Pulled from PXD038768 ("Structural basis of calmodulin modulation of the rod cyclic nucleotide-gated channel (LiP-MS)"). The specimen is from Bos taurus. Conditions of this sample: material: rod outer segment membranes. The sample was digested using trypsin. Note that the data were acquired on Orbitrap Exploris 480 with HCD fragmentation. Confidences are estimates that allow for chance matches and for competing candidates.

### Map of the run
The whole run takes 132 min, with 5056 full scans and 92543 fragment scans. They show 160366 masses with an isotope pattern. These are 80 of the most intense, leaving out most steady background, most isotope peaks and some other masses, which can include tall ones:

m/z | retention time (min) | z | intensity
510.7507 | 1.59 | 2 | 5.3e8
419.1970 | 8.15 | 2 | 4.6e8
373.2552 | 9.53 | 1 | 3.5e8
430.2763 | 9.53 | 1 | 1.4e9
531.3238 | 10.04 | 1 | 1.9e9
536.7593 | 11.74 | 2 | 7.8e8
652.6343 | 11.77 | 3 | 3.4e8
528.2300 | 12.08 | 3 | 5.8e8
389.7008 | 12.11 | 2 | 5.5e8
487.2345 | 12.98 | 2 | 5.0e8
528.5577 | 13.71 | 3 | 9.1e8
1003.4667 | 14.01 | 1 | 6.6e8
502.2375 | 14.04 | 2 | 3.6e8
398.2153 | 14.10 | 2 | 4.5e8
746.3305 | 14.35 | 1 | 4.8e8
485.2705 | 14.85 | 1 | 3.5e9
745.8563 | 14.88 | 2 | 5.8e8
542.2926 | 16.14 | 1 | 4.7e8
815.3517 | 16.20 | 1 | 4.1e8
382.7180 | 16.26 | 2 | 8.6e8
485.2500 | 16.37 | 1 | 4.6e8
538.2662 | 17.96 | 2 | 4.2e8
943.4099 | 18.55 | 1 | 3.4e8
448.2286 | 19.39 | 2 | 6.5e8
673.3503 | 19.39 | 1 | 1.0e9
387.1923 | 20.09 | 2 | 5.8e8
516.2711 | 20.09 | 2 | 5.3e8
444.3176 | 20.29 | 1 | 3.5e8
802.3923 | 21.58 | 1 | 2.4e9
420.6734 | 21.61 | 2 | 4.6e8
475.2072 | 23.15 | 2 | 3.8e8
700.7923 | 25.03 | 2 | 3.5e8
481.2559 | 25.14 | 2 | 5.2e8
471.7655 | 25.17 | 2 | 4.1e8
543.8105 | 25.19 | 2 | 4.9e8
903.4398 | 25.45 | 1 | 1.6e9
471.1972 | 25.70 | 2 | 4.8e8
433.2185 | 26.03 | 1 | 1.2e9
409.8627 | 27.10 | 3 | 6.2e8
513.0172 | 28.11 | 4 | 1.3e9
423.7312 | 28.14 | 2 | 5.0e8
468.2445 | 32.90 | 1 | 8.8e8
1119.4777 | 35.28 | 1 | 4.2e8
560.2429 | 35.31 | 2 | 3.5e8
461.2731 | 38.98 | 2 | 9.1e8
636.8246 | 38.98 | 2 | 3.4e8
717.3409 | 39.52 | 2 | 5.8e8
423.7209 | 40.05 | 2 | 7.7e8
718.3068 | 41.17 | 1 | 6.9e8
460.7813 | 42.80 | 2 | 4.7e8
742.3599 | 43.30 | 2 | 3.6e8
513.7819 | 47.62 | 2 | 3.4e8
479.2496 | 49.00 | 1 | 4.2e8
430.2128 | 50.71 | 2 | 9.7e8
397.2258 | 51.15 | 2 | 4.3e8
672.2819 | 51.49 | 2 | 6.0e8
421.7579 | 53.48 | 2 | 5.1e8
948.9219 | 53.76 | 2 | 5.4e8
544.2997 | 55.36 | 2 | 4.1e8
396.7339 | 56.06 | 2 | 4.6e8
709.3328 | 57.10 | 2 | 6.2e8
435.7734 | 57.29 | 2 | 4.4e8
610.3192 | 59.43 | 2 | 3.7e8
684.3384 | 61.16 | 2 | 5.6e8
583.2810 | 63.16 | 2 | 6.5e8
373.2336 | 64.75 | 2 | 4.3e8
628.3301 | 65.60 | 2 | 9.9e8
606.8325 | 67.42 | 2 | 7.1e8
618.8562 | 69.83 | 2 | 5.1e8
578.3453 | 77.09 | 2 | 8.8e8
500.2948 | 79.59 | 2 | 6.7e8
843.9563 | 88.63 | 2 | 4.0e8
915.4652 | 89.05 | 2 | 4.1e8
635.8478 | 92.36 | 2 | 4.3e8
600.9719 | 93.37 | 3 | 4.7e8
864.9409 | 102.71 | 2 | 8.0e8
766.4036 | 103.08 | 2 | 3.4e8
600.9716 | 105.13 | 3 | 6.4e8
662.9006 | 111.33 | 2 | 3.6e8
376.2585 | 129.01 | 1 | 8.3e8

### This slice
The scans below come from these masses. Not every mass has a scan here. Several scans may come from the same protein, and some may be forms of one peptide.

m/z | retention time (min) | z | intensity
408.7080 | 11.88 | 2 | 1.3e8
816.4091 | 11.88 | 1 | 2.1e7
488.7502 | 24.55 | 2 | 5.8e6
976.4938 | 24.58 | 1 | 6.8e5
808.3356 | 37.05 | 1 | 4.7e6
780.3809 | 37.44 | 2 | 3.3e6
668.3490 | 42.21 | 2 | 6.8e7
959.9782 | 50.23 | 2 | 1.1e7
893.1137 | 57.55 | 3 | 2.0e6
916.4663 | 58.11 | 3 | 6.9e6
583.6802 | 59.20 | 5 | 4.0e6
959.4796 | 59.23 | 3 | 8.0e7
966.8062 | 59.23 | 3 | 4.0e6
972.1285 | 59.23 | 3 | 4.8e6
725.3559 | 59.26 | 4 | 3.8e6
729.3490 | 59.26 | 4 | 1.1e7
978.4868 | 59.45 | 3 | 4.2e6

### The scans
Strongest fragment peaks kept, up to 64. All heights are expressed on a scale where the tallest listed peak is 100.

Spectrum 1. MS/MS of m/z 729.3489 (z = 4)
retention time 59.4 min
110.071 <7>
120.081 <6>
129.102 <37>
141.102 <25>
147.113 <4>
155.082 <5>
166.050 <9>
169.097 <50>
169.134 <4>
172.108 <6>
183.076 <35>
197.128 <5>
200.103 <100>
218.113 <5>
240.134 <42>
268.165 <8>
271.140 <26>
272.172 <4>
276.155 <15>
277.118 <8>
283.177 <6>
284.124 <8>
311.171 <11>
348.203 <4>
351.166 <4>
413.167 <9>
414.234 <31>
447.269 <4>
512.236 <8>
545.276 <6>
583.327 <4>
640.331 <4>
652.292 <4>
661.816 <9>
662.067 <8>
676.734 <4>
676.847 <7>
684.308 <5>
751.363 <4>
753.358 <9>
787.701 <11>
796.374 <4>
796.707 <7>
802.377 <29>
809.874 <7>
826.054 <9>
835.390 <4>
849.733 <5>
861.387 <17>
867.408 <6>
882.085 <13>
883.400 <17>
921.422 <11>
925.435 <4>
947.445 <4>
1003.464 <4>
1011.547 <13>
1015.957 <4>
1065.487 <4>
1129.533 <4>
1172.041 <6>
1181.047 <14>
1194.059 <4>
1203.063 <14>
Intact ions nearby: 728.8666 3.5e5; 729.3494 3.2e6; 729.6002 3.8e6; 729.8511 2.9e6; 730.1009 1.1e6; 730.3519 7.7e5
Peptide: AQAPAAPADEVKPAETPAANSDQTVAVKE + a calcium ion in place of two protons (+37.947 Da) (site open)
Estimated probability: 40%
Peak annotations:
110.071 <7> [none]
120.081 <6> [none]
129.102 <37> [none]
141.102 <25> [none]
147.113 <4> [none]
155.082 <5> [none]
166.050 <9> [none]
169.097 <50> [none]
169.134 <4> [none]
172.108 <6> [a2]
183.076 <35> [b2-NH3]
197.128 <5> [none]
200.103 <100> [b2]
218.113 <5> [none]
240.134 <42> [internal APA]
268.165 <8> [none]
271.140 <26> [b3]
272.172 <4> [none]
276.155 <15> [y2]
277.118 <8> [none]
283.177 <6> [none]
284.124 <8> [internal PAD]
311.171 <11> [internal APAA]
348.203 <4> [none]
351.166 <4> [b4-NH3]
413.167 <9> [internal PADE]
414.234 <31> [none]
447.269 <4> [none]
512.236 <8> [internal PADEV]
545.276 <6> [none]
583.327 <4> [none]
640.331 <4> [internal PADEVK]
652.292 <4> [none]
661.816 <9> [y26++++]
662.067 <8> [y26++++ M+1]
676.734 <4> [none]
676.847 <7> [none]
684.308 <5> [y13++]
751.363 <4> [none]
753.358 <9> [none]
787.701 <11> [none]
796.374 <4> [none]
796.707 <7> [none]
802.377 <29> [y23+++]
809.874 <7> [none]
826.054 <9> [y24+++]
835.390 <4> [none]
849.733 <5> [y25+++]
861.387 <17> [none]
867.408 <6> [none]
882.085 <13> [y26+++]
883.400 <17> [y17++]
921.422 <11> [none]
925.435 <4> [none]
947.445 <4> [y18++]
1003.464 <4> [none]
1011.547 <13> [none]
1015.957 <4> [none]
1065.487 <4> [none]
1129.533 <4> [none]
1172.041 <6> [none]
1181.047 <14> [none]
1194.059 <4> [y23-H2O++]
1203.063 <14> [y23++]

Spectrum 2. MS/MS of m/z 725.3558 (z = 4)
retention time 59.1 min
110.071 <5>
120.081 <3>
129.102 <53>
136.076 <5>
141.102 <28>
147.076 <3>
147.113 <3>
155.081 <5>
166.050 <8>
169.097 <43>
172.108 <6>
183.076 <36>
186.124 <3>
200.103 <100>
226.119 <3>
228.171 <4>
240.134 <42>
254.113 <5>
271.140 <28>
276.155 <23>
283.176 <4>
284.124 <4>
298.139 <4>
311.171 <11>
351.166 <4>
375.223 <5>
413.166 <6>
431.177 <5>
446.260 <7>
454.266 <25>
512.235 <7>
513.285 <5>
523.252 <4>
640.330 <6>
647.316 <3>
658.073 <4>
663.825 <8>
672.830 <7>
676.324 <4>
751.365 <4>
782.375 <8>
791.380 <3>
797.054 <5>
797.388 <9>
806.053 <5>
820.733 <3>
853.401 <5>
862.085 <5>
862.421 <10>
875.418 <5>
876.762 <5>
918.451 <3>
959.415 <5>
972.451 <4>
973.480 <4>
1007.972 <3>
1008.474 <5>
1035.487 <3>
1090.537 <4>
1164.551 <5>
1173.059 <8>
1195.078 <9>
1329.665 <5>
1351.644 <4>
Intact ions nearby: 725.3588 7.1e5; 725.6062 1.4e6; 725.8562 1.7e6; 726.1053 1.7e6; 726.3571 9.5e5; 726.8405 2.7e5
Peptide: AQAPAAPADEVKPAETPAANSDQTVAVKE + a sodium ion in place of a proton (+21.982 Da) (site open)
Estimated probability: 40%
Peak annotations:
110.071 <5> [none]
120.081 <3> [none]
129.102 <53> [none]
136.076 <5> [none]
141.102 <28> [none]
147.076 <3> [none]
147.113 <3> [none]
155.081 <5> [none]
166.050 <8> [none]
169.097 <43> [none]
172.108 <6> [a2]
183.076 <36> [b2-NH3]
186.124 <3> [none]
200.103 <100> [b2]
226.119 <3> [none]
228.171 <4> [none]
240.134 <42> [internal APA]
254.113 <5> [b3-NH3]
271.140 <28> [b3]
276.155 <23> [y2]
283.176 <4> [none]
284.124 <4> [internal PAD]
298.139 <4> [internal PAE]
311.171 <11> [internal APAA]
351.166 <4> [b4-NH3]
375.223 <5> [y3]
413.166 <6> [internal PADE]
431.177 <5> [none]
446.260 <7> [y4]
454.266 <25> [internal EVKP]
512.235 <7> [internal PADEV]
513.285 <5> [none]
523.252 <4> [internal PAAPAD]
640.330 <6> [internal PADEVK]
647.316 <3> [none]
658.073 <4> [none]
663.825 <8> [none]
672.830 <7> [none]
676.324 <4> [y13++]
751.365 <4> [none]
782.375 <8> [none]
791.380 <3> [none]
797.054 <5> [y23+++]
797.388 <9> [y23+++ M+1]
806.053 <5> [none]
820.733 <3> [y24+++]
853.401 <5> [none]
862.085 <5> [none]
862.421 <10> [none]
875.418 <5> [y17++]
876.762 <5> [y26+++]
918.451 <3> [none]
959.415 <5> [none]
972.451 <4> [none]
973.480 <4> [none]
1007.972 <3> [none]
1008.474 <5> [none]
1035.487 <3> [none]
1090.537 <4> [none]
1164.551 <5> [none]
1173.059 <8> [none]
1195.078 <9> [y23++]
1329.665 <5> [none]
1351.644 <4> [y13]

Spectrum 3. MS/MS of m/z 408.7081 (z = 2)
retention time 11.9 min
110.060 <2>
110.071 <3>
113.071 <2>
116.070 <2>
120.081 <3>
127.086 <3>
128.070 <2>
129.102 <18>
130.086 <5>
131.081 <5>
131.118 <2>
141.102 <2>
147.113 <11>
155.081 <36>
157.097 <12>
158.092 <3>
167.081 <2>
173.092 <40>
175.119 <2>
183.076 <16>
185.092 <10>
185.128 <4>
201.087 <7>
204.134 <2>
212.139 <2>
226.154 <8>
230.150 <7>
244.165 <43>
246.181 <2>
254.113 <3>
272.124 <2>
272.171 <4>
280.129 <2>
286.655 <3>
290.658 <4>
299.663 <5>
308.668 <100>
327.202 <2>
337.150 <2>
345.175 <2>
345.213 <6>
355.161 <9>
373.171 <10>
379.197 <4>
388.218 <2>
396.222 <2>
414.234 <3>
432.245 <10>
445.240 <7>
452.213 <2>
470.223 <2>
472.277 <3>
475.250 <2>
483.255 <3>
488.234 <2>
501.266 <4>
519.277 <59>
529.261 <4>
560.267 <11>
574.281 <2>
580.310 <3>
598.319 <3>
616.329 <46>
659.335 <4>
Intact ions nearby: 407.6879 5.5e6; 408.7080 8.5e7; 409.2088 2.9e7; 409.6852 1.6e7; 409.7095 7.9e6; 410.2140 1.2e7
Peptide: EAPSSTPK
Estimated probability: 99%
Peak annotations:
110.060 <2> [none]
110.071 <3> [none]
113.071 <2> [none]
116.070 <2> [none]
120.081 <3> [none]
127.086 <3> [none]
128.070 <2> [none]
129.102 <18> [y1-H2O]
130.086 <5> [y1-NH3]
131.081 <5> [none]
131.118 <2> [none]
141.102 <2> [none]
147.113 <11> [y1]
155.081 <36> [none]
157.097 <12> [internal PS-CO]
158.092 <3> [none]
167.081 <2> [internal PS-H2O]
173.092 <40> [a2]
175.119 <2> [none]
183.076 <16> [b2-H2O]
185.092 <10> [internal PS]
185.128 <4> [none]
201.087 <7> [b2]
204.134 <2> [none]
212.139 <2> [none]
226.154 <8> [y2-H2O]
230.150 <7> [none]
244.165 <43> [y2]
246.181 <2> [none]
254.113 <3> [internal PSS-H2O]
272.124 <2> [internal PSS]
272.171 <4> [none]
280.129 <2> [b3-H2O]
286.655 <3> [none]
290.658 <4> [none]
299.663 <5> [y6-H2O++]
308.668 <100> [y6++]
327.202 <2> [y3-H2O]
337.150 <2> [none]
345.175 <2> [none]
345.213 <6> [y3]
355.161 <9> [none]
373.171 <10> [internal PSST]
379.197 <4> [none]
388.218 <2> [none]
396.222 <2> [none]
414.234 <3> [y4-H2O]
432.245 <10> [y4]
445.240 <7> [none]
452.213 <2> [none]
470.223 <2> [internal PSSTP]
472.277 <3> [none]
475.250 <2> [none]
483.255 <3> [none]
488.234 <2> [none]
501.266 <4> [y5-H2O]
519.277 <59> [y5]
529.261 <4> [none]
560.267 <11> [none]
574.281 <2> [none]
580.310 <3> [none]
598.319 <3> [y6-H2O]
616.329 <46> [y6]
659.335 <4> [none]

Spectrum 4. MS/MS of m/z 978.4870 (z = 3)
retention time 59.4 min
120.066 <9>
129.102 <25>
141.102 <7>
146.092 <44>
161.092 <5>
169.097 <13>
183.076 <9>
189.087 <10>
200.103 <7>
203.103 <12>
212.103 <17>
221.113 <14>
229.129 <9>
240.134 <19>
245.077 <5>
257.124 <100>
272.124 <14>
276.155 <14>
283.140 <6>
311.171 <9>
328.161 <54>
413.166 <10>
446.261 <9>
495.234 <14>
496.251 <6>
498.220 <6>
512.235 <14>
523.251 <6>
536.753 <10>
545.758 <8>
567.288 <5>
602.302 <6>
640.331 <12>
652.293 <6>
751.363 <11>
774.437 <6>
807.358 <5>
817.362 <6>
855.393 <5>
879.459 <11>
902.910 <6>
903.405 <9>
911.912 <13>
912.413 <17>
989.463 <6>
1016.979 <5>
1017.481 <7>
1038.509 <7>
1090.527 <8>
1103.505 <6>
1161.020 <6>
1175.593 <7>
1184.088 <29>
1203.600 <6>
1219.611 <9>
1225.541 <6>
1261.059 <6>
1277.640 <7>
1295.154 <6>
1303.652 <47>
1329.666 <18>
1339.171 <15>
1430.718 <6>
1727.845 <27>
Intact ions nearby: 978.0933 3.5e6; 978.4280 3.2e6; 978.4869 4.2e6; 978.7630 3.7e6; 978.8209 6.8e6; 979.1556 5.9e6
Peptide: [Carbamidomethyl]-AQAPAAPADEVKPAETPAANSDQTVAVKE
Estimated probability: 40%
Peak annotations:
120.066 <9> [none]
129.102 <25> [none]
141.102 <7> [internal AP-CO]
146.092 <44> [none]
161.092 <5> [none]
169.097 <13> [internal AP]
183.076 <9> [none]
189.087 <10> [none]
200.103 <7> [internal QA]
203.103 <12> [none]
212.103 <17> [none]
221.113 <14> [none]
229.129 <9> [a2]
240.134 <19> [internal APA]
245.077 <5> [internal DE]
257.124 <100> [b2]
272.124 <14> [none]
276.155 <14> [y2]
283.140 <6> [none]
311.171 <9> [internal APAA]
328.161 <54> [b3]
413.166 <10> [internal PADE]
446.261 <9> [y4]
495.234 <14> [none]
496.251 <6> [b5]
498.220 <6> [none]
512.235 <14> [internal PADEV]
523.251 <6> [internal PAAPAD]
536.753 <10> [none]
545.758 <8> [none]
567.288 <5> [b6]
602.302 <6> [none]
640.331 <12> [internal PADEVK]
652.293 <6> [none]
751.363 <11> [none]
774.437 <6> [y7]
807.358 <5> [none]
817.362 <6> [none]
855.393 <5> [none]
879.459 <11> [none]
902.910 <6> [none]
903.405 <9> [none]
911.912 <13> [none]
912.413 <17> [none]
989.463 <6> [none]
1016.979 <5> [none]
1017.481 <7> [none]
1038.509 <7> [none]
1090.527 <8> [none]
1103.505 <6> [none]
1161.020 <6> [none]
1175.593 <7> [none]
1184.088 <29> [y23++]
1203.600 <6> [none]
1219.611 <9> [y24++]
1225.541 <6> [none]
1261.059 <6> [none]
1277.640 <7> [none]
1295.154 <6> [none]
1303.652 <47> [none]
1329.666 <18> [y13]
1339.171 <15> [y27++]
1430.718 <6> [y14]
1727.845 <27> [y17]

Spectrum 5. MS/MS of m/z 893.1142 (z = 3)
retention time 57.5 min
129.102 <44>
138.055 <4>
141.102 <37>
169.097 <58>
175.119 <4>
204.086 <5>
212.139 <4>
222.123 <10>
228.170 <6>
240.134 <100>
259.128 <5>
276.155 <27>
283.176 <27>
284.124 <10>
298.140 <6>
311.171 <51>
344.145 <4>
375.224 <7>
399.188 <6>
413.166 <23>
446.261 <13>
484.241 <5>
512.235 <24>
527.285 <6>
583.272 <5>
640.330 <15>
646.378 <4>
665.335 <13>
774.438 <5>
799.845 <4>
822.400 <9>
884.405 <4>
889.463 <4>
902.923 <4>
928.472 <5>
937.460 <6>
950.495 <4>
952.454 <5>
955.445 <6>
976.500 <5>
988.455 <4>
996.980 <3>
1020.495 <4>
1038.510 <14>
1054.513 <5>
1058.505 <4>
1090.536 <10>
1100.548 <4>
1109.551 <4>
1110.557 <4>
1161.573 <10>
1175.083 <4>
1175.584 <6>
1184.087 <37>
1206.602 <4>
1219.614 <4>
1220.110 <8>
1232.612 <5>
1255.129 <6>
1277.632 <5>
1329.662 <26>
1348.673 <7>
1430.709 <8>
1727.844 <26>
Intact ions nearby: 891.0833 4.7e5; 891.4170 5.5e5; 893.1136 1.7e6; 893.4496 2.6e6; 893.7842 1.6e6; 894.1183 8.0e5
Peptide: APAAPADEVKPAETPAANSDQTVAVKE
Estimated probability: 99%
Peak annotations:
129.102 <44> [none]
138.055 <4> [none]
141.102 <37> [a2]
169.097 <58> [b2]
175.119 <4> [none]
204.086 <5> [none]
212.139 <4> [a3]
222.123 <10> [b3-H2O]
228.170 <6> [internal VK]
240.134 <100> [b3]
259.128 <5> [y2-NH3]
276.155 <27> [y2]
283.176 <27> [a4]
284.124 <10> [internal PAD]
298.140 <6> [internal PAE]
311.171 <51> [b4]
344.145 <4> [internal DEV]
375.224 <7> [y3]
399.188 <6> [internal PAET]
413.166 <23> [internal PADE]
446.261 <13> [y4]
484.241 <5> [none]
512.235 <24> [internal PADEV]
527.285 <6> [none]
583.272 <5> [none]
640.330 <15> [internal PADEVK]
646.378 <4> [y6]
665.335 <13> [y13++]
774.438 <5> [y7]
799.845 <4> [none]
822.400 <9> [b9]
884.405 <4> [none]
889.463 <4> [y8]
902.923 <4> [none]
928.472 <5> [y18++]
937.460 <6> [none]
950.495 <4> [b10]
952.454 <5> [b20++]
955.445 <6> [none]
976.500 <5> [y9]
988.455 <4> [none]
996.980 <3> [none]
1020.495 <4> [none]
1038.510 <14> [none]
1054.513 <5> [none]
1058.505 <4> [none]
1090.536 <10> [y10]
1100.548 <4> [none]
1109.551 <4> [none]
1110.557 <4> [none]
1161.573 <10> [y11]
1175.083 <4> [y23-H2O++]
1175.584 <6> [y23-NH3++]
1184.087 <37> [y23++]
1206.602 <4> [none]
1219.614 <4> [y24++]
1220.110 <8> [y24++ M+1]
1232.612 <5> [y12]
1255.129 <6> [y25++]
1277.632 <5> [none]
1329.662 <26> [y13]
1348.673 <7> [b14]
1430.709 <8> [y14]
1727.844 <26> [y17]

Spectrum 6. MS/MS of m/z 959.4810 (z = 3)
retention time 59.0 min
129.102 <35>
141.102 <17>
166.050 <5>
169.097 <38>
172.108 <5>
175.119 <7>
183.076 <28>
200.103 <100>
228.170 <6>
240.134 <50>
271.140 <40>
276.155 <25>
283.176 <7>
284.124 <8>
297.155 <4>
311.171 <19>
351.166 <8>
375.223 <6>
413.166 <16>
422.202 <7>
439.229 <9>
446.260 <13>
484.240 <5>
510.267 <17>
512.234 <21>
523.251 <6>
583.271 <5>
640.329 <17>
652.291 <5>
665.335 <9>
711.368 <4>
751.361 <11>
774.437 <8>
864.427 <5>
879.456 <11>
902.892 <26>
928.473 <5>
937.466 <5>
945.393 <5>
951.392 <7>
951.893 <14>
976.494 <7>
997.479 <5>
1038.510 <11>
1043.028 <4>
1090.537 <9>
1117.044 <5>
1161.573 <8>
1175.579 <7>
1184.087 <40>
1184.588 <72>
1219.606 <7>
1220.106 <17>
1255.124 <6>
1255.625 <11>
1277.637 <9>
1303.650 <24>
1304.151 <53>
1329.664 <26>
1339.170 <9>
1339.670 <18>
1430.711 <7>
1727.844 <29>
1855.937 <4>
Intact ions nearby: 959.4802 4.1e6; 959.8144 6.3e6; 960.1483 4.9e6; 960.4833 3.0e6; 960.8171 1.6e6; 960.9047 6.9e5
Compared with scan 5, the neutral mass is about 199.10 Da heavier. The peaks in common include scan 5's y13, y13++, y14, y17, y18++, y23++, y24++ and y25++. Shifted by that mass: that scan's b3 to 439.229 (b5 here), b4 to 510.267 (b6 here).
Peptide: AQAPAAPADEVKPAETPAANSDQTVAVKE
Estimated probability: 99%
Peak annotations:
129.102 <35> [none]
141.102 <17> [internal AP-CO]
166.050 <5> [none]
169.097 <38> [internal AP]
172.108 <5> [a2]
175.119 <7> [none]
183.076 <28> [b2-NH3]
200.103 <100> [b2]
228.170 <6> [internal VK]
240.134 <50> [internal APA]
271.140 <40> [b3]
276.155 <25> [y2]
283.176 <7> [none]
284.124 <8> [internal PAD]
297.155 <4> [internal QAP]
311.171 <19> [internal APAA]
351.166 <8> [b4-NH3]
375.223 <6> [y3]
413.166 <16> [internal PADE]
422.202 <7> [b5-NH3]
439.229 <9> [b5]
446.260 <13> [y4]
484.240 <5> [none]
510.267 <17> [b6]
512.234 <21> [internal PADEV]
523.251 <6> [internal PAAPAD]
583.271 <5> [none]
640.329 <17> [internal PADEVK]
652.291 <5> [none]
665.335 <9> [y13++]
711.368 <4> [none]
751.361 <11> [none]
774.437 <8> [y7]
864.427 <5> [y17++]
879.456 <11> [none]
902.892 <26> [none]
928.473 <5> [y18++]
937.466 <5> [none]
945.393 <5> [none]
951.392 <7> [none]
951.893 <14> [none]
976.494 <7> [y9]
997.479 <5> [none]
1038.510 <11> [none]
1043.028 <4> [none]
1090.537 <9> [y10]
1117.044 <5> [none]
1161.573 <8> [y11]
1175.579 <7> [y23-NH3++]
1184.087 <40> [y23++]
1184.588 <72> [y23++ M+1]
1219.606 <7> [y24++]
1220.106 <17> [y24++ M+1]
1255.124 <6> [y25++]
1255.625 <11> [y25++ M+1]
1277.637 <9> [none]
1303.650 <24> [y26++]
1304.151 <53> [y26++ M+1]
1329.664 <26> [y13]
1339.170 <9> [y27++]
1339.670 <18> [y27++ M+1]
1430.711 <7> [y14]
1727.844 <29> [y17]
1855.937 <4> [y18]

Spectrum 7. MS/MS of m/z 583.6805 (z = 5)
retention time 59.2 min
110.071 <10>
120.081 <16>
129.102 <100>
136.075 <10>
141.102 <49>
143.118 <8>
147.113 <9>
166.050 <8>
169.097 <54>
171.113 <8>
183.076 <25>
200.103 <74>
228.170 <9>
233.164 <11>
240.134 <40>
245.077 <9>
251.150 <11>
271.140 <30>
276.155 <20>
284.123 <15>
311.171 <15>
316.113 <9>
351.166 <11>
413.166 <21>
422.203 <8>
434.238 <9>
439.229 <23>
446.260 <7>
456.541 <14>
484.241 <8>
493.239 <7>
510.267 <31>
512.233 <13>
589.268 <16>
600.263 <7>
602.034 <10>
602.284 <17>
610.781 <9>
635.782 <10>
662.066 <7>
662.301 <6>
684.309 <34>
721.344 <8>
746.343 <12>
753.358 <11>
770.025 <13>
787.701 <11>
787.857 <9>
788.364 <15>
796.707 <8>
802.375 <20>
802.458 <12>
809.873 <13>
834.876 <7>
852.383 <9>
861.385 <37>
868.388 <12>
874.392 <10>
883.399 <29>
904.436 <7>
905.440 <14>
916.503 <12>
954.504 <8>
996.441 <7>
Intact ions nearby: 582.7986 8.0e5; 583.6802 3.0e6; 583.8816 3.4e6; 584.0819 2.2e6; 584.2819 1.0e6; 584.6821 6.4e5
Peptide: AQAPAAPADEVKPAETPAANSDQTVAVKE, carrying a calcium ion in place of two protons (+37.947 Da) at an undetermined site
Estimated probability: 40%
Peak annotations:
110.071 <10> [none]
120.081 <16> [none]
129.102 <100> [none]
136.075 <10> [none]
141.102 <49> [none]
143.118 <8> [none]
147.113 <9> [none]
166.050 <8> [none]
169.097 <54> [none]
171.113 <8> [none]
183.076 <25> [b2-NH3]
200.103 <74> [b2]
228.170 <9> [none]
233.164 <11> [none]
240.134 <40> [internal APA]
245.077 <9> [none]
251.150 <11> [none]
271.140 <30> [b3]
276.155 <20> [y2]
284.123 <15> [internal PAD]
311.171 <15> [internal APAA]
316.113 <9> [internal ADE]
351.166 <11> [b4-NH3]
413.166 <21> [internal PADE]
422.203 <8> [b5-NH3]
434.238 <9> [none]
439.229 <23> [b5]
446.260 <7> [y4]
456.541 <14> [none]
484.241 <8> [none]
493.239 <7> [b6-NH3]
510.267 <31> [b6]
512.233 <13> [internal PADEV]
589.268 <16> [none]
600.263 <7> [y11++]
602.034 <10> [none]
602.284 <17> [none]
610.781 <9> [none]
635.782 <10> [y12++]
662.066 <7> [none]
662.301 <6> [none]
684.309 <34> [y13++]
721.344 <8> [none]
746.343 <12> [y21+++]
753.358 <11> [none]
770.025 <13> [y22+++]
787.701 <11> [none]
787.857 <9> [none]
788.364 <15> [none]
796.707 <8> [none]
802.375 <20> [y23+++]
802.458 <12> [none]
809.873 <13> [none]
834.876 <7> [y16++]
852.383 <9> [none]
861.385 <37> [none]
868.388 <12> [none]
874.392 <10> [y17-H2O++]
883.399 <29> [y17++]
904.436 <7> [none]
905.440 <14> [none]
916.503 <12> [none]
954.504 <8> [none]
996.441 <7> [none]

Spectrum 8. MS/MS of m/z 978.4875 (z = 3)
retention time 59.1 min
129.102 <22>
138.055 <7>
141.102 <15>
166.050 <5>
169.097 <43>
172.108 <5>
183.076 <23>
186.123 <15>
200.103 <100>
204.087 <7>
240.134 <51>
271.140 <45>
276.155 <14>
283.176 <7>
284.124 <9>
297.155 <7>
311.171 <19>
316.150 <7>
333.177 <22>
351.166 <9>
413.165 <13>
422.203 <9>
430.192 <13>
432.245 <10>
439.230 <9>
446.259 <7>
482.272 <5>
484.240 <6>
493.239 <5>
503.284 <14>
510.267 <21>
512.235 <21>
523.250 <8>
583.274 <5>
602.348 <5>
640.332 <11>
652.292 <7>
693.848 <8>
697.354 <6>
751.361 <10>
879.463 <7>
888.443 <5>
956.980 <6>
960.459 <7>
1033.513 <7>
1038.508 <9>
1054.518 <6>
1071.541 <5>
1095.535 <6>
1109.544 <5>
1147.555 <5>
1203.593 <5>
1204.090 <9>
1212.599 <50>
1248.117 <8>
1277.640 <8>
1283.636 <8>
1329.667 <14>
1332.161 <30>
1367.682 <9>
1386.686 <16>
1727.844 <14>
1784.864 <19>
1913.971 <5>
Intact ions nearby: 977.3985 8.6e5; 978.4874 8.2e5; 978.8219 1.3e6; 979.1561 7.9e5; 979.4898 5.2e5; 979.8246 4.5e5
Relative to scan 6, this peptide measures about 57.02 Da heavier. Recurring here: scan 6's b2, b3, b5 and b6. Moved by the same mass: that scan's y2 to 333.177, y3 to 432.245, y4 to 503.284, y9 to 1033.513, y10 to 1147.555.
Peptide: AQAPAAPADEVKPAETPAANSDQTVAVK[Carbamidomethyl]E
Estimated probability: 55%
Close rivals: AQAPAAPADEVKPAETPAANSDQTVAVKE[Carbamidomethyl] 20%
The peaks do not settle the modification site.
Peak annotations, assuming the first:
129.102 <22> [none]
138.055 <7> [none]
141.102 <15> [internal AP-CO]
166.050 <5> [none]
169.097 <43> [internal AP]
172.108 <5> [a2]
183.076 <23> [b2-NH3]
186.123 <15> [none]
200.103 <100> [b2]
204.087 <7> [none]
240.134 <51> [internal APA]
271.140 <45> [b3]
276.155 <14> [none]
283.176 <7> [none]
284.124 <9> [internal PAD]
297.155 <7> [internal QAP]
311.171 <19> [internal APAA]
316.150 <7> [y2-NH3]
333.177 <22> [y2]
351.166 <9> [b4-NH3]
413.165 <13> [internal PADE]
422.203 <9> [b5-NH3]
430.192 <13> [none]
432.245 <10> [y3]
439.230 <9> [b5]
446.259 <7> [none]
482.272 <5> [a6]
484.240 <6> [none]
493.239 <5> [b6-NH3]
503.284 <14> [y4]
510.267 <21> [b6]
512.235 <21> [internal PADEV]
523.250 <8> [internal PAAPAD]
583.274 <5> [none]
602.348 <5> [y5]
640.332 <11> [internal PADEVK]
652.292 <7> [none]
693.848 <8> [y13++]
697.354 <6> [none]
751.361 <10> [none]
879.463 <7> [none]
888.443 <5> [y26+++]
956.980 <6> [y18++]
960.459 <7> [none]
1033.513 <7> [y9]
1038.508 <9> [none]
1054.518 <6> [none]
1071.541 <5> [none]
1095.535 <6> [none]
1109.544 <5> [none]
1147.555 <5> [y10]
1203.593 <5> [y23-H2O++]
1204.090 <9> [y23-NH3++]
1212.599 <50> [y23++]
1248.117 <8> [y24++]
1277.640 <8> [none]
1283.636 <8> [y25++]
1329.667 <14> [none]
1332.161 <30> [y26++]
1367.682 <9> [y27++]
1386.686 <16> [y13]
1727.844 <14> [none]
1784.864 <19> [y17]
1913.971 <5> [none]

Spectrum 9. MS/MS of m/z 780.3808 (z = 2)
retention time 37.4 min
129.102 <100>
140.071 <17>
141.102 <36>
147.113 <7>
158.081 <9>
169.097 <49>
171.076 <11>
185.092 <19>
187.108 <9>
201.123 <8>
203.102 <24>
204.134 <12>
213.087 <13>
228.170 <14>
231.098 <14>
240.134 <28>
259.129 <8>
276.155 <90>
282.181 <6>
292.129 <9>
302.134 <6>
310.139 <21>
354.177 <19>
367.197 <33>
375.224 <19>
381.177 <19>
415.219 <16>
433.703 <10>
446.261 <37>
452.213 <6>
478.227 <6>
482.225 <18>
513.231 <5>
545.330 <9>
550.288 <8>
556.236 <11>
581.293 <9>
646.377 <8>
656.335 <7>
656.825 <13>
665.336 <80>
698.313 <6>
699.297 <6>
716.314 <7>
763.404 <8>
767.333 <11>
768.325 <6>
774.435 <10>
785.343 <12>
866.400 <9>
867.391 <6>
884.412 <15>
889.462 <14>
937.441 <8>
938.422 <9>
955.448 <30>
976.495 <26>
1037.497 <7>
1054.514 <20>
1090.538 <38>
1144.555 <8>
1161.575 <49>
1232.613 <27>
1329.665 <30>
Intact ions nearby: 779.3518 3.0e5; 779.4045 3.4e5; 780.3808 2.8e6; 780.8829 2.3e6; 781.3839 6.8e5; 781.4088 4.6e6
Against scan 5, this peptide measures about 1117.57 Da lighter. Shared peaks include that scan's y7, y8, y9, y10, y11, y12, y13 and y13++. Moved by the same mass: scan 5's b14 to 231.098 (b2 here).
Peptide: ETPAANSDQTVAVKE
Estimated probability: 99%
Peak annotations:
129.102 <100> [none]
140.071 <17> [none]
141.102 <36> [internal PA-CO]
147.113 <7> [none]
158.081 <9> [none]
169.097 <49> [internal PA]
171.076 <11> [none]
185.092 <19> [none]
187.108 <9> [none]
201.123 <8> [internal TV]
203.102 <24> [a2]
204.134 <12> [none]
213.087 <13> [b2-H2O]
228.170 <14> [internal VK]
231.098 <14> [b2]
240.134 <28> [internal PAA]
259.129 <8> [y2-NH3]
276.155 <90> [y2]
282.181 <6> [none]
292.129 <9> [none]
302.134 <6> [none]
310.139 <21> [b3-H2O]
354.177 <19> [internal PAAN]
367.197 <33> [none]
375.224 <19> [y3]
381.177 <19> [b4-H2O]
415.219 <16> [none]
433.703 <10> [none]
446.261 <37> [y4]
452.213 <6> [b5-H2O]
478.227 <6> [none]
482.225 <18> [none]
513.231 <5> [none]
545.330 <9> [y5]
550.288 <8> [none]
556.236 <11> [internal PAANSD]
581.293 <9> [y11++]
646.377 <8> [y6]
656.335 <7> [y13-H2O++]
656.825 <13> [y13-NH3++]
665.336 <80> [y13++]
698.313 <6> [none]
699.297 <6> [none]
716.314 <7> [none]
763.404 <8> [none]
767.333 <11> [none]
768.325 <6> [none]
774.435 <10> [y7]
785.343 <12> [none]
866.400 <9> [none]
867.391 <6> [none]
884.412 <15> [none]
889.462 <14> [y8]
937.441 <8> [none]
938.422 <9> [none]
955.448 <30> [none]
976.495 <26> [y9]
1037.497 <7> [none]
1054.514 <20> [none]
1090.538 <38> [y10]
1144.555 <8> [y11-NH3]
1161.575 <49> [y11]
1232.613 <27> [y12]
1329.665 <30> [y13]

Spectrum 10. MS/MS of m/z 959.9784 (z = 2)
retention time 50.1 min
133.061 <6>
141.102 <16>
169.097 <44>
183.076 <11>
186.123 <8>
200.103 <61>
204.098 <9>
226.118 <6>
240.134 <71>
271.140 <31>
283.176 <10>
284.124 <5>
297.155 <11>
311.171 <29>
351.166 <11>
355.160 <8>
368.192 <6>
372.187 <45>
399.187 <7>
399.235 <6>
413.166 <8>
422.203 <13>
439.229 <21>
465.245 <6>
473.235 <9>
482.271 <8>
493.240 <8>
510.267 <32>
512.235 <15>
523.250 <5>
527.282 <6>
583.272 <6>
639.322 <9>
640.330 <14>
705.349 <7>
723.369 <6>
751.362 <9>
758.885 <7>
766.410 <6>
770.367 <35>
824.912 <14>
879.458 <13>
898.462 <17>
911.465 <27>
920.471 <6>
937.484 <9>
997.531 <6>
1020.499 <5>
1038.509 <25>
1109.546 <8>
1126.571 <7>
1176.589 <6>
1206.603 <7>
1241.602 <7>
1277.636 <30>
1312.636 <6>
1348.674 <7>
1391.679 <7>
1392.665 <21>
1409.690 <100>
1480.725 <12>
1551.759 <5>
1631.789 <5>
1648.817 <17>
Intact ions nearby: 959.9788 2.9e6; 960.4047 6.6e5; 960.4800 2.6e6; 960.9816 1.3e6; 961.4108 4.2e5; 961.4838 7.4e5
Relative to scan 6, the neutral mass is about 957.48 Da lighter. Recurring here: scan 6's b2, b3, b5 and b6. Moved by the same mass: that scan's y10 to 133.061 (y1 here), y11 to 204.098 (y2 here), y13 to 372.187 (y4 here), y14 to 473.235 (y5 here), y17 to 770.367 (y8 here).
Peptide: AQAPAAPADEVKPAETPAAN
Estimated probability: 99%
Peak annotations:
133.061 <6> [y1]
141.102 <16> [internal AP-CO]
169.097 <44> [internal AP]
183.076 <11> [b2-NH3]
186.123 <8> [none]
200.103 <61> [b2]
204.098 <9> [y2]
226.118 <6> [none]
240.134 <71> [internal APA]
271.140 <31> [b3]
283.176 <10> [none]
284.124 <5> [internal PAD]
297.155 <11> [internal QAP]
311.171 <29> [internal APAA]
351.166 <11> [b4-NH3]
355.160 <8> [y4-NH3]
368.192 <6> [b4]
372.187 <45> [y4]
399.187 <7> [internal PAET]
399.235 <6> [none]
413.166 <8> [internal PADE]
422.203 <13> [b5-NH3]
439.229 <21> [b5]
465.245 <6> [none]
473.235 <9> [y5]
482.271 <8> [a6]
493.240 <8> [b6-NH3]
510.267 <32> [b6]
512.235 <15> [internal PADEV]
523.250 <5> [internal PAAPAD]
527.282 <6> [none]
583.272 <6> [none]
639.322 <9> [none]
640.330 <14> [internal PADEVK]
705.349 <7> [y14++]
723.369 <6> [none]
751.362 <9> [none]
758.885 <7> [none]
766.410 <6> [none]
770.367 <35> [y8]
824.912 <14> [y17++]
879.458 <13> [none]
898.462 <17> [y9]
911.465 <27> [none]
920.471 <6> [none]
937.484 <9> [none]
997.531 <6> [y10]
1020.499 <5> [none]
1038.509 <25> [none]
1109.546 <8> [y11-NH3]
1126.571 <7> [y11]
1176.589 <6> [none]
1206.603 <7> [none]
1241.602 <7> [y12]
1277.636 <30> [none]
1312.636 <6> [y13]
1348.674 <7> [none]
1391.679 <7> [y14-H2O]
1392.665 <21> [y14-NH3]
1409.690 <100> [y14]
1480.725 <12> [y15]
1551.759 <5> [y16]
1631.789 <5> [y17-NH3]
1648.817 <17> [y17]

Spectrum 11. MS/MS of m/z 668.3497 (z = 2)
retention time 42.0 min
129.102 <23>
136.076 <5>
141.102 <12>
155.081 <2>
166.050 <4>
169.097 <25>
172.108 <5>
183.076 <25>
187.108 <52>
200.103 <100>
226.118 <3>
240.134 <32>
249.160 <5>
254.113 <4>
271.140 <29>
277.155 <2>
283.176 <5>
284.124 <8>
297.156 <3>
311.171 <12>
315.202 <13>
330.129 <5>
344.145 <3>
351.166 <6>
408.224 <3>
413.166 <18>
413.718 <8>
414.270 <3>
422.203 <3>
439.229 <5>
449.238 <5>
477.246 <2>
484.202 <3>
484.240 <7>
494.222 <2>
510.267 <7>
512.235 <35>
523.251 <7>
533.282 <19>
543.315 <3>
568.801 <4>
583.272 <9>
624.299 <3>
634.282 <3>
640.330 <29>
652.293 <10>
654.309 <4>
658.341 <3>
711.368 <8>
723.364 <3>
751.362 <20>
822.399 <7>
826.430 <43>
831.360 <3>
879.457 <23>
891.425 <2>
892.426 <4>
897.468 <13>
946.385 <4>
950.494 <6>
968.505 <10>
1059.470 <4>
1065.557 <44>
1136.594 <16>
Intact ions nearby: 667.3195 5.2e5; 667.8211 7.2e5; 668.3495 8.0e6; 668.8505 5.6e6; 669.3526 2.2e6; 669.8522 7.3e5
Compared with scan 10, this peptide measures about 583.26 Da lighter. Recurring here: that scan's b2, b3, b5 and b6. Moved by the same mass: scan 10's y8 to 187.108 (y2 here), y9 to 315.202 (y3 here), y10 to 414.270 (y4 here), y11 to 543.315 (y5 here), y12 to 658.341 (y6 here).
Peptide: AQAPAAPADEVKPA
Estimated probability: 99%
Peak annotations:
129.102 <23> [none]
136.076 <5> [none]
141.102 <12> [none]
155.081 <2> [none]
166.050 <4> [none]
169.097 <25> [y2-H2O]
172.108 <5> [a2]
183.076 <25> [b2-NH3]
187.108 <52> [y2]
200.103 <100> [b2]
226.118 <3> [none]
240.134 <32> [internal APA]
249.160 <5> [none]
254.113 <4> [b3-NH3]
271.140 <29> [b3]
277.155 <2> [none]
283.176 <5> [none]
284.124 <8> [internal PAD]
297.156 <3> [internal QAP]
311.171 <12> [internal APAA]
315.202 <13> [y3]
330.129 <5> [none]
344.145 <3> [internal DEV]
351.166 <6> [b4-NH3]
408.224 <3> [internal PAAPA]
413.166 <18> [internal PADE]
413.718 <8> [y8++]
414.270 <3> [y4]
422.203 <3> [b5-NH3]
439.229 <5> [b5]
449.238 <5> [y9++]
477.246 <2> [none]
484.202 <3> [none]
484.240 <7> [none]
494.222 <2> [none]
510.267 <7> [b6]
512.235 <35> [internal PADEV]
523.251 <7> [internal PAAPAD]
533.282 <19> [y11++]
543.315 <3> [y5]
568.801 <4> [y12++]
583.272 <9> [none]
624.299 <3> [none]
634.282 <3> [none]
640.330 <29> [y6-H2O]
652.293 <10> [none]
654.309 <4> [none]
658.341 <3> [y6]
711.368 <8> [y7-H2O]
723.364 <3> [none]
751.362 <20> [none]
822.399 <7> [none]
826.430 <43> [y8]
831.360 <3> [none]
879.457 <23> [y9-H2O]
891.425 <2> [none]
892.426 <4> [none]
897.468 <13> [y9]
946.385 <4> [none]
950.494 <6> [y10-H2O]
968.505 <10> [y10]
1059.470 <4> [none]
1065.557 <44> [y11]
1136.594 <16> [y12]

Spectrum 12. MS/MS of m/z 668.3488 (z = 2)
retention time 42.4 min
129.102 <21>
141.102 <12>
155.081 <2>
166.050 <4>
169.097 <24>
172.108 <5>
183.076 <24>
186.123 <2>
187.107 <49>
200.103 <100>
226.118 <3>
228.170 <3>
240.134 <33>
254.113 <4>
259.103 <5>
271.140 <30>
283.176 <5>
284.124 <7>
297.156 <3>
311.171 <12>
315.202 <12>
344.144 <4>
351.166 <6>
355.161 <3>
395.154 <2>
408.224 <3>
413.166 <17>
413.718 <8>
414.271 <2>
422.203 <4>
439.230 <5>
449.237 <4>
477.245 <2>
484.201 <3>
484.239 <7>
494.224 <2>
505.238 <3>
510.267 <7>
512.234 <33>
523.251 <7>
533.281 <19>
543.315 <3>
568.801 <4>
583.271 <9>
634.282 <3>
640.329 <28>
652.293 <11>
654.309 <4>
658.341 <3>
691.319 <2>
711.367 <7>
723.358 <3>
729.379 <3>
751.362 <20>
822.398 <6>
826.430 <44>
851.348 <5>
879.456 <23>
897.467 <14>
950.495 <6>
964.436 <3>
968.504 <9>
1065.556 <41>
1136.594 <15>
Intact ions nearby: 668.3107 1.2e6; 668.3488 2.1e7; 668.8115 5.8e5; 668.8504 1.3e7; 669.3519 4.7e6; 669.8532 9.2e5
Same precursor as scan 11 and at about the same time. Recurring here: that scan's y8++, y9, y9++, y10, y11, y11++, y12 and y12++.
Peptide: AQAPAAPADEVKPA
Estimated probability: 99%
Peak annotations:
129.102 <21> [none]
141.102 <12> [none]
155.081 <2> [none]
166.050 <4> [none]
169.097 <24> [y2-H2O]
172.108 <5> [a2]
183.076 <24> [b2-NH3]
186.123 <2> [none]
187.107 <49> [y2]
200.103 <100> [b2]
226.118 <3> [none]
228.170 <3> [internal VK]
240.134 <33> [internal APA]
254.113 <4> [b3-NH3]
259.103 <5> [none]
271.140 <30> [b3]
283.176 <5> [none]
284.124 <7> [internal PAD]
297.156 <3> [internal QAP]
311.171 <12> [internal APAA]
315.202 <12> [y3]
344.144 <4> [internal DEV]
351.166 <6> [b4-NH3]
355.161 <3> [internal APAD]
395.154 <2> [none]
408.224 <3> [internal PAAPA]
413.166 <17> [internal PADE]
413.718 <8> [y8++]
414.271 <2> [y4]
422.203 <4> [b5-NH3]
439.230 <5> [b5]
449.237 <4> [y9++]
477.245 <2> [none]
484.201 <3> [none]
484.239 <7> [none]
494.224 <2> [none]
505.238 <3> [none]
510.267 <7> [b6]
512.234 <33> [internal PADEV]
523.251 <7> [internal PAAPAD]
533.281 <19> [y11++]
543.315 <3> [y5]
568.801 <4> [y12++]
583.271 <9> [none]
634.282 <3> [none]
640.329 <28> [y6-H2O]
652.293 <11> [none]
654.309 <4> [none]
658.341 <3> [y6]
691.319 <2> [none]
711.367 <7> [y7-H2O]
723.358 <3> [none]
729.379 <3> [y7]
751.362 <20> [none]
822.398 <6> [none]
826.430 <44> [y8]
851.348 <5> [none]
879.456 <23> [y9-H2O]
897.467 <14> [y9]
950.495 <6> [y10-H2O]
964.436 <3> [none]
968.504 <9> [y10]
1065.556 <41> [y11]
1136.594 <15> [y12]

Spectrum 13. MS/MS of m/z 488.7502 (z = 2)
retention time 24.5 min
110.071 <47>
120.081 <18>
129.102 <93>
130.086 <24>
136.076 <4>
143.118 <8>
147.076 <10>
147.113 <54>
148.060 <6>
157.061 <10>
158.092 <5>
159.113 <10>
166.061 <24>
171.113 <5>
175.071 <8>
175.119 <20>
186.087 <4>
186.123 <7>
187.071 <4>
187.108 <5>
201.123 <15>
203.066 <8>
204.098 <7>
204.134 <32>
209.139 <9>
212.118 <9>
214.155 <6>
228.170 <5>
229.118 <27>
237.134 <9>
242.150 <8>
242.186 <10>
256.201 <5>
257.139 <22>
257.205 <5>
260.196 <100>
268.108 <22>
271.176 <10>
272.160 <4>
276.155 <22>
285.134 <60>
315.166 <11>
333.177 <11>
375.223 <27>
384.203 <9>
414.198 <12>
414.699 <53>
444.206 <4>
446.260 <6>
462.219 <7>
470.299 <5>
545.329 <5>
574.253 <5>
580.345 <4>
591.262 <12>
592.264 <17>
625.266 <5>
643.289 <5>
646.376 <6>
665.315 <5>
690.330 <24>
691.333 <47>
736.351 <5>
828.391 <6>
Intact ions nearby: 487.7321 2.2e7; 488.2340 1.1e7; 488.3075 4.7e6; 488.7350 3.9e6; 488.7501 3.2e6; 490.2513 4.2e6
Relative to scan 9, this peptide measures about 583.26 Da lighter. The peaks in common include that scan's y2, y3, y4, y5 and y6.
Peptide: SDQTVAVKE
Estimated probability: 90%
Peak annotations:
110.071 <47> [none]
120.081 <18> [none]
129.102 <93> [none]
130.086 <24> [none]
136.076 <4> [none]
143.118 <8> [none]
147.076 <10> [none]
147.113 <54> [none]
148.060 <6> [y1]
157.061 <10> [none]
158.092 <5> [none]
159.113 <10> [none]
166.061 <24> [none]
171.113 <5> [none]
175.071 <8> [a2]
175.119 <20> [none]
186.087 <4> [none]
186.123 <7> [none]
187.071 <4> [none]
187.108 <5> [none]
201.123 <15> [none]
203.066 <8> [b2]
204.098 <7> [none]
204.134 <32> [none]
209.139 <9> [none]
212.118 <9> [none]
214.155 <6> [none]
228.170 <5> [none]
229.118 <27> [none]
237.134 <9> [none]
242.150 <8> [none]
242.186 <10> [none]
256.201 <5> [none]
257.139 <22> [none]
257.205 <5> [none]
260.196 <100> [none]
268.108 <22> [none]
271.176 <10> [none]
272.160 <4> [none]
276.155 <22> [y2]
285.134 <60> [none]
315.166 <11> [none]
333.177 <11> [none]
375.223 <27> [y3]
384.203 <9> [none]
414.198 <12> [none]
414.699 <53> [none]
444.206 <4> [none]
446.260 <6> [y4]
462.219 <7> [none]
470.299 <5> [none]
545.329 <5> [y5]
574.253 <5> [none]
580.345 <4> [none]
591.262 <12> [none]
592.264 <17> [none]
625.266 <5> [none]
643.289 <5> [none]
646.376 <6> [y6]
665.315 <5> [none]
690.330 <24> [none]
691.333 <47> [none]
736.351 <5> [none]
828.391 <6> [none]

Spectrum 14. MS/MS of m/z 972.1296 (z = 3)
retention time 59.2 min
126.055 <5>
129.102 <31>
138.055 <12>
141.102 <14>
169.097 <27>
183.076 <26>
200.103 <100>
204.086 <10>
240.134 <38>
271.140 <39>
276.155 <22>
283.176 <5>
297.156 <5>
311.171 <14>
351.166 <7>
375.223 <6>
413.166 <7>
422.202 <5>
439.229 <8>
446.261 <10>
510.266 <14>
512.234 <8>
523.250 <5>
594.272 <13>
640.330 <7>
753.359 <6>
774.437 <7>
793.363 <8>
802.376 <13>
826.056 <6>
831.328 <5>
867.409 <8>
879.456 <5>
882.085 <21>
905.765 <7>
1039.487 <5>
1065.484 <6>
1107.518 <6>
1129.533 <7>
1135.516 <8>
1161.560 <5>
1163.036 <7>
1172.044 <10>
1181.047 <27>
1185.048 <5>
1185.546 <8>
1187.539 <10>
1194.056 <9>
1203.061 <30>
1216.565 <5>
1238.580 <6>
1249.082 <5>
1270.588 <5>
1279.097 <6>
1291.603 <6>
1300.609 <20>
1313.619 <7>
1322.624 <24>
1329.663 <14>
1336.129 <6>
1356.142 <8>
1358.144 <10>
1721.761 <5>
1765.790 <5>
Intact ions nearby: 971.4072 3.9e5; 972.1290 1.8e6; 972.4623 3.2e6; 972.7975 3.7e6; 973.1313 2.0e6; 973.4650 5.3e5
Peptide: AQAPAAPADEVKPAETPAANSDQTVAVKE plus a calcium ion in place of two protons (+37.947 Da), site not determined
Estimated probability: 40%
Peak annotations:
126.055 <5> [none]
129.102 <31> [none]
138.055 <12> [none]
141.102 <14> [internal AP-CO]
169.097 <27> [internal AP]
183.076 <26> [b2-NH3]
200.103 <100> [b2]
204.086 <10> [none]
240.134 <38> [internal APA]
271.140 <39> [b3]
276.155 <22> [y2]
283.176 <5> [none]
297.156 <5> [internal QAP]
311.171 <14> [internal APAA]
351.166 <7> [b4-NH3]
375.223 <6> [y3]
413.166 <7> [none]
422.202 <5> [b5-NH3]
439.229 <8> [b5]
446.261 <10> [y4]
510.266 <14> [b6]
512.234 <8> [none]
523.250 <5> [none]
594.272 <13> [b12++]
640.330 <7> [none]
753.359 <6> [none]
774.437 <7> [y7]
793.363 <8> [b16++]
802.376 <13> [none]
826.056 <6> [none]
831.328 <5> [b9]
867.409 <8> [none]
879.456 <5> [none]
882.085 <21> [y26+++]
905.765 <7> [y27+++]
1039.487 <5> [none]
1065.484 <6> [none]
1107.518 <6> [none]
1129.533 <7> [none]
1135.516 <8> [none]
1161.560 <5> [none]
1163.036 <7> [none]
1172.044 <10> [none]
1181.047 <27> [none]
1185.048 <5> [none]
1185.546 <8> [none]
1187.539 <10> [b12]
1194.056 <9> [y23-H2O++]
1203.061 <30> [y23++]
1216.565 <5> [none]
1238.580 <6> [y24++]
1249.082 <5> [none]
1270.588 <5> [b26++]
1279.097 <6> [none]
1291.603 <6> [none]
1300.609 <20> [none]
1313.619 <7> [y26-H2O++]
1322.624 <24> [y26++]
1329.663 <14> [y13]
1336.129 <6> [none]
1356.142 <8> [none]
1358.144 <10> [y27++]
1721.761 <5> [none]
1765.790 <5> [none]

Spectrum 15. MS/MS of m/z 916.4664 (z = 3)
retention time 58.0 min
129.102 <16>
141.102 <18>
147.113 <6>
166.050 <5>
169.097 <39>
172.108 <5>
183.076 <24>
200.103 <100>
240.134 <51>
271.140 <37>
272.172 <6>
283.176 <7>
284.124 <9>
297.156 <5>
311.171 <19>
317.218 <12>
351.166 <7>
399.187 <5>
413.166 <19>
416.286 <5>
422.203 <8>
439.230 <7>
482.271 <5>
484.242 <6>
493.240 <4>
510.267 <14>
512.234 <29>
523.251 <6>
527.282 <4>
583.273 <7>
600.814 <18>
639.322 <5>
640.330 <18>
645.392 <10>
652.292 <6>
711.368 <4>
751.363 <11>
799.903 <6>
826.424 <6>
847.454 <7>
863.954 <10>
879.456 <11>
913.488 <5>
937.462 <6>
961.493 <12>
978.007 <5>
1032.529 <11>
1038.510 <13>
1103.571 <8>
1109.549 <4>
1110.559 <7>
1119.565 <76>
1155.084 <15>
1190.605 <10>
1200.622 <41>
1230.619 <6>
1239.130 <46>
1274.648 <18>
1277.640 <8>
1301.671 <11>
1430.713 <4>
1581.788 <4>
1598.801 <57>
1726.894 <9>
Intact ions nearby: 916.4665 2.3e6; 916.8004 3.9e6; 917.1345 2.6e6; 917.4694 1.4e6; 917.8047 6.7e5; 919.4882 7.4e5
Compared with scan 6, this peptide measures about 129.04 Da lighter. Recurring here: that scan's b2, b3, b5 and b6. Moved by the same mass: scan 6's y2 to 147.113 (y1 here), y4 to 317.218 (y3 here), y7 to 645.392 (y6 here), y9 to 847.454 (y8 here), y10 to 961.493 (y9 here).
Peptide: AQAPAAPADEVKPAETPAANSDQTVAVK
Estimated probability: 99%
Peak annotations:
129.102 <16> [y1-H2O]
141.102 <18> [internal AP-CO]
147.113 <6> [y1]
166.050 <5> [none]
169.097 <39> [internal AP]
172.108 <5> [a2]
183.076 <24> [b2-NH3]
200.103 <100> [b2]
240.134 <51> [internal APA]
271.140 <37> [b3]
272.172 <6> [none]
283.176 <7> [none]
284.124 <9> [internal PAD]
297.156 <5> [internal QAP]
311.171 <19> [internal APAA]
317.218 <12> [y3]
351.166 <7> [b4-NH3]
399.187 <5> [internal PAET]
413.166 <19> [internal PADE]
416.286 <5> [y4]
422.203 <8> [b5-NH3]
439.230 <7> [b5]
482.271 <5> [a6]
484.242 <6> [none]
493.240 <4> [b6-NH3]
510.267 <14> [b6]
512.234 <29> [internal PADEV]
523.251 <6> [internal PAAPAD]
527.282 <4> [none]
583.273 <7> [none]
600.814 <18> [y12++]
639.322 <5> [none]
640.330 <18> [internal PADEVK]
645.392 <10> [y6]
652.292 <6> [none]
711.368 <4> [none]
751.363 <11> [none]
799.903 <6> [y16++]
826.424 <6> [y25+++]
847.454 <7> [y8]
863.954 <10> [y17++]
879.456 <11> [none]
913.488 <5> [y18++]
937.462 <6> [none]
961.493 <12> [y9]
978.007 <5> [y19++]
1032.529 <11> [y10]
1038.510 <13> [none]
1103.571 <8> [y11]
1109.549 <4> [none]
1110.559 <7> [y22-H2O++]
1119.565 <76> [y22++]
1155.084 <15> [y23++]
1190.605 <10> [y24++]
1200.622 <41> [y12]
1230.619 <6> [y25-NH3++]
1239.130 <46> [y25++]
1274.648 <18> [y26++]
1277.640 <8> [none]
1301.671 <11> [y13]
1430.713 <4> [y14]
1581.788 <4> [y16-NH3]
1598.801 <57> [y16]
1726.894 <9> [y17]

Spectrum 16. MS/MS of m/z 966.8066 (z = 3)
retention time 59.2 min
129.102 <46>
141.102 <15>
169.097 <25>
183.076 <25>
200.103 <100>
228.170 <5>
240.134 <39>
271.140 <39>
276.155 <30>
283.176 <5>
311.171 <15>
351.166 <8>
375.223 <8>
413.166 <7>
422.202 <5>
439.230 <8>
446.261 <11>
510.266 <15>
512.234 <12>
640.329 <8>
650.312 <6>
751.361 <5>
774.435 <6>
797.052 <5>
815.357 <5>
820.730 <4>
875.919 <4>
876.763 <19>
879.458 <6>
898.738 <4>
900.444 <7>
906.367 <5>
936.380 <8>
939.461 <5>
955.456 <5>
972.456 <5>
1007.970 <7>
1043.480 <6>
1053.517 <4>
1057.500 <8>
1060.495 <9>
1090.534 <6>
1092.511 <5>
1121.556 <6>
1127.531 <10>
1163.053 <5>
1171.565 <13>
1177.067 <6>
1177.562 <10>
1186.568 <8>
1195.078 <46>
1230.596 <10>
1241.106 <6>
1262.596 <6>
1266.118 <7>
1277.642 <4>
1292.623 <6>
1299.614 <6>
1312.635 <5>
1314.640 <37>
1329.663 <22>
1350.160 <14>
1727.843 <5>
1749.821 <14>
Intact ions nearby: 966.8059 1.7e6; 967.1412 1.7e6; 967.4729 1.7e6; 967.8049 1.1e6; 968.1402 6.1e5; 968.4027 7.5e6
Against scan 6, this peptide measures about 21.98 Da heavier. The peaks in common include that scan's b6, y2, y3, y4, y7, y10, y13 and y17. Shifted by that mass, divided by the ion's charge: that scan's y23++ to 1195.078, y24++ to 1230.596, y25++ to 1266.118, y26++ to 1314.640, y27++ to 1350.160.
Peptide: AQAPAAPADEVKPAETPAANSDQTVAVKE with a sodium ion in place of a proton (+21.982 Da); the site is not settled
Estimated probability: 90%
Peak annotations:
129.102 <46> [none]
141.102 <15> [internal AP-CO]
169.097 <25> [internal AP]
183.076 <25> [b2-NH3]
200.103 <100> [b2]
228.170 <5> [internal VK]
240.134 <39> [internal APA]
271.140 <39> [b3]
276.155 <30> [y2]
283.176 <5> [none]
311.171 <15> [internal APAA]
351.166 <8> [b4-NH3]
375.223 <8> [y3]
413.166 <7> [none]
422.202 <5> [b5-NH3]
439.230 <8> [b5]
446.261 <11> [y4]
510.266 <15> [b6]
512.234 <12> [none]
640.329 <8> [none]
650.312 <6> [none]
751.361 <5> [none]
774.435 <6> [y7]
797.052 <5> [none]
815.357 <5> [none]
820.730 <4> [none]
875.919 <4> [none]
876.763 <19> [y26+++]
879.458 <6> [none]
898.738 <4> [none]
900.444 <7> [y27+++]
906.367 <5> [none]
936.380 <8> [none]
939.461 <5> [none]
955.456 <5> [none]
972.456 <5> [none]
1007.970 <7> [none]
1043.480 <6> [b11]
1053.517 <4> [y20++]
1057.500 <8> [none]
1060.495 <9> [none]
1090.534 <6> [y10]
1092.511 <5> [none]
1121.556 <6> [none]
1127.531 <10> [none]
1163.053 <5> [none]
1171.565 <13> [b12]
1177.067 <6> [none]
1177.562 <10> [none]
1186.568 <8> [y23-NH3++]
1195.078 <46> [y23++]
1230.596 <10> [y24++]
1241.106 <6> [none]
1262.596 <6> [b26++]
1266.118 <7> [y25++]
1277.642 <4> [none]
1292.623 <6> [none]
1299.614 <6> [none]
1312.635 <5> [y13-NH3]
1314.640 <37> [y26++]
1329.663 <22> [y13]
1350.160 <14> [y27++]
1727.843 <5> [y17]
1749.821 <14> [none]

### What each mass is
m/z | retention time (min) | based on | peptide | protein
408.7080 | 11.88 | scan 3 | EAPSSTPK | BASP1
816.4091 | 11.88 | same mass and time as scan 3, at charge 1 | EAPSSTPK | BASP1
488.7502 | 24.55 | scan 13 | SDQTVAVKE | BASP1
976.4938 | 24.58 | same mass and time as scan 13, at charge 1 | SDQTVAVKE | BASP1
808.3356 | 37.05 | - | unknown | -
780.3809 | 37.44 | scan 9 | ETPAANSDQTVAVKE | BASP1
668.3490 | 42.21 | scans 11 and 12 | AQAPAAPADEVKPA | BASP1
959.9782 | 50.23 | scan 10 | AQAPAAPADEVKPAETPAAN | BASP1
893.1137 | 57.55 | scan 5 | APAAPADEVKPAETPAANSDQTVAVKE | BASP1
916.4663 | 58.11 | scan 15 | AQAPAAPADEVKPAETPAANSDQTVAVK | BASP1
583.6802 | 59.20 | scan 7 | AQAPAAPADEVKPAETPAANSDQTVAVKE plus a calcium ion in place of two protons (+37.947 Da), site not determined (only a guess) | BASP1, if the peptide is right
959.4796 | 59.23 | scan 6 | AQAPAAPADEVKPAETPAANSDQTVAVKE | BASP1
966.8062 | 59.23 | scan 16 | AQAPAAPADEVKPAETPAANSDQTVAVKE with a sodium ion in place of a proton (+21.982 Da) (unlocalised) | BASP1
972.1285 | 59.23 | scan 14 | AQAPAAPADEVKPAETPAANSDQTVAVKE and a calcium ion in place of two protons (+37.947 Da), position not fixed by the fragments (only a guess) | BASP1, if the peptide is right
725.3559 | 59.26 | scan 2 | AQAPAAPADEVKPAETPAANSDQTVAVKE plus a sodium ion in place of a proton (+21.982 Da), site not determined (only a guess) | BASP1, if the peptide is right
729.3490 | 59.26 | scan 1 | AQAPAAPADEVKPAETPAANSDQTVAVKE + a calcium ion in place of two protons (+37.947 Da) (site open) (only a guess) | BASP1, if the peptide is right
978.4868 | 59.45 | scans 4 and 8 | AQAPAAPADEVKPAETPAANSDQTVAVK[Carbamidomethyl]E (uncertain) | BASP1, if the peptide is right

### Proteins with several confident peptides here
- Scans 3, 5, 6, 9, 10, 11, 12, 13, 15 and 16: 8 peptides of Brain acid soluble protein 1 (BASP1, P80724). These scans cover residues 191-227 of its 227 residues. Scans 1, 2, 4, 7, 8 and 14 may belong here too.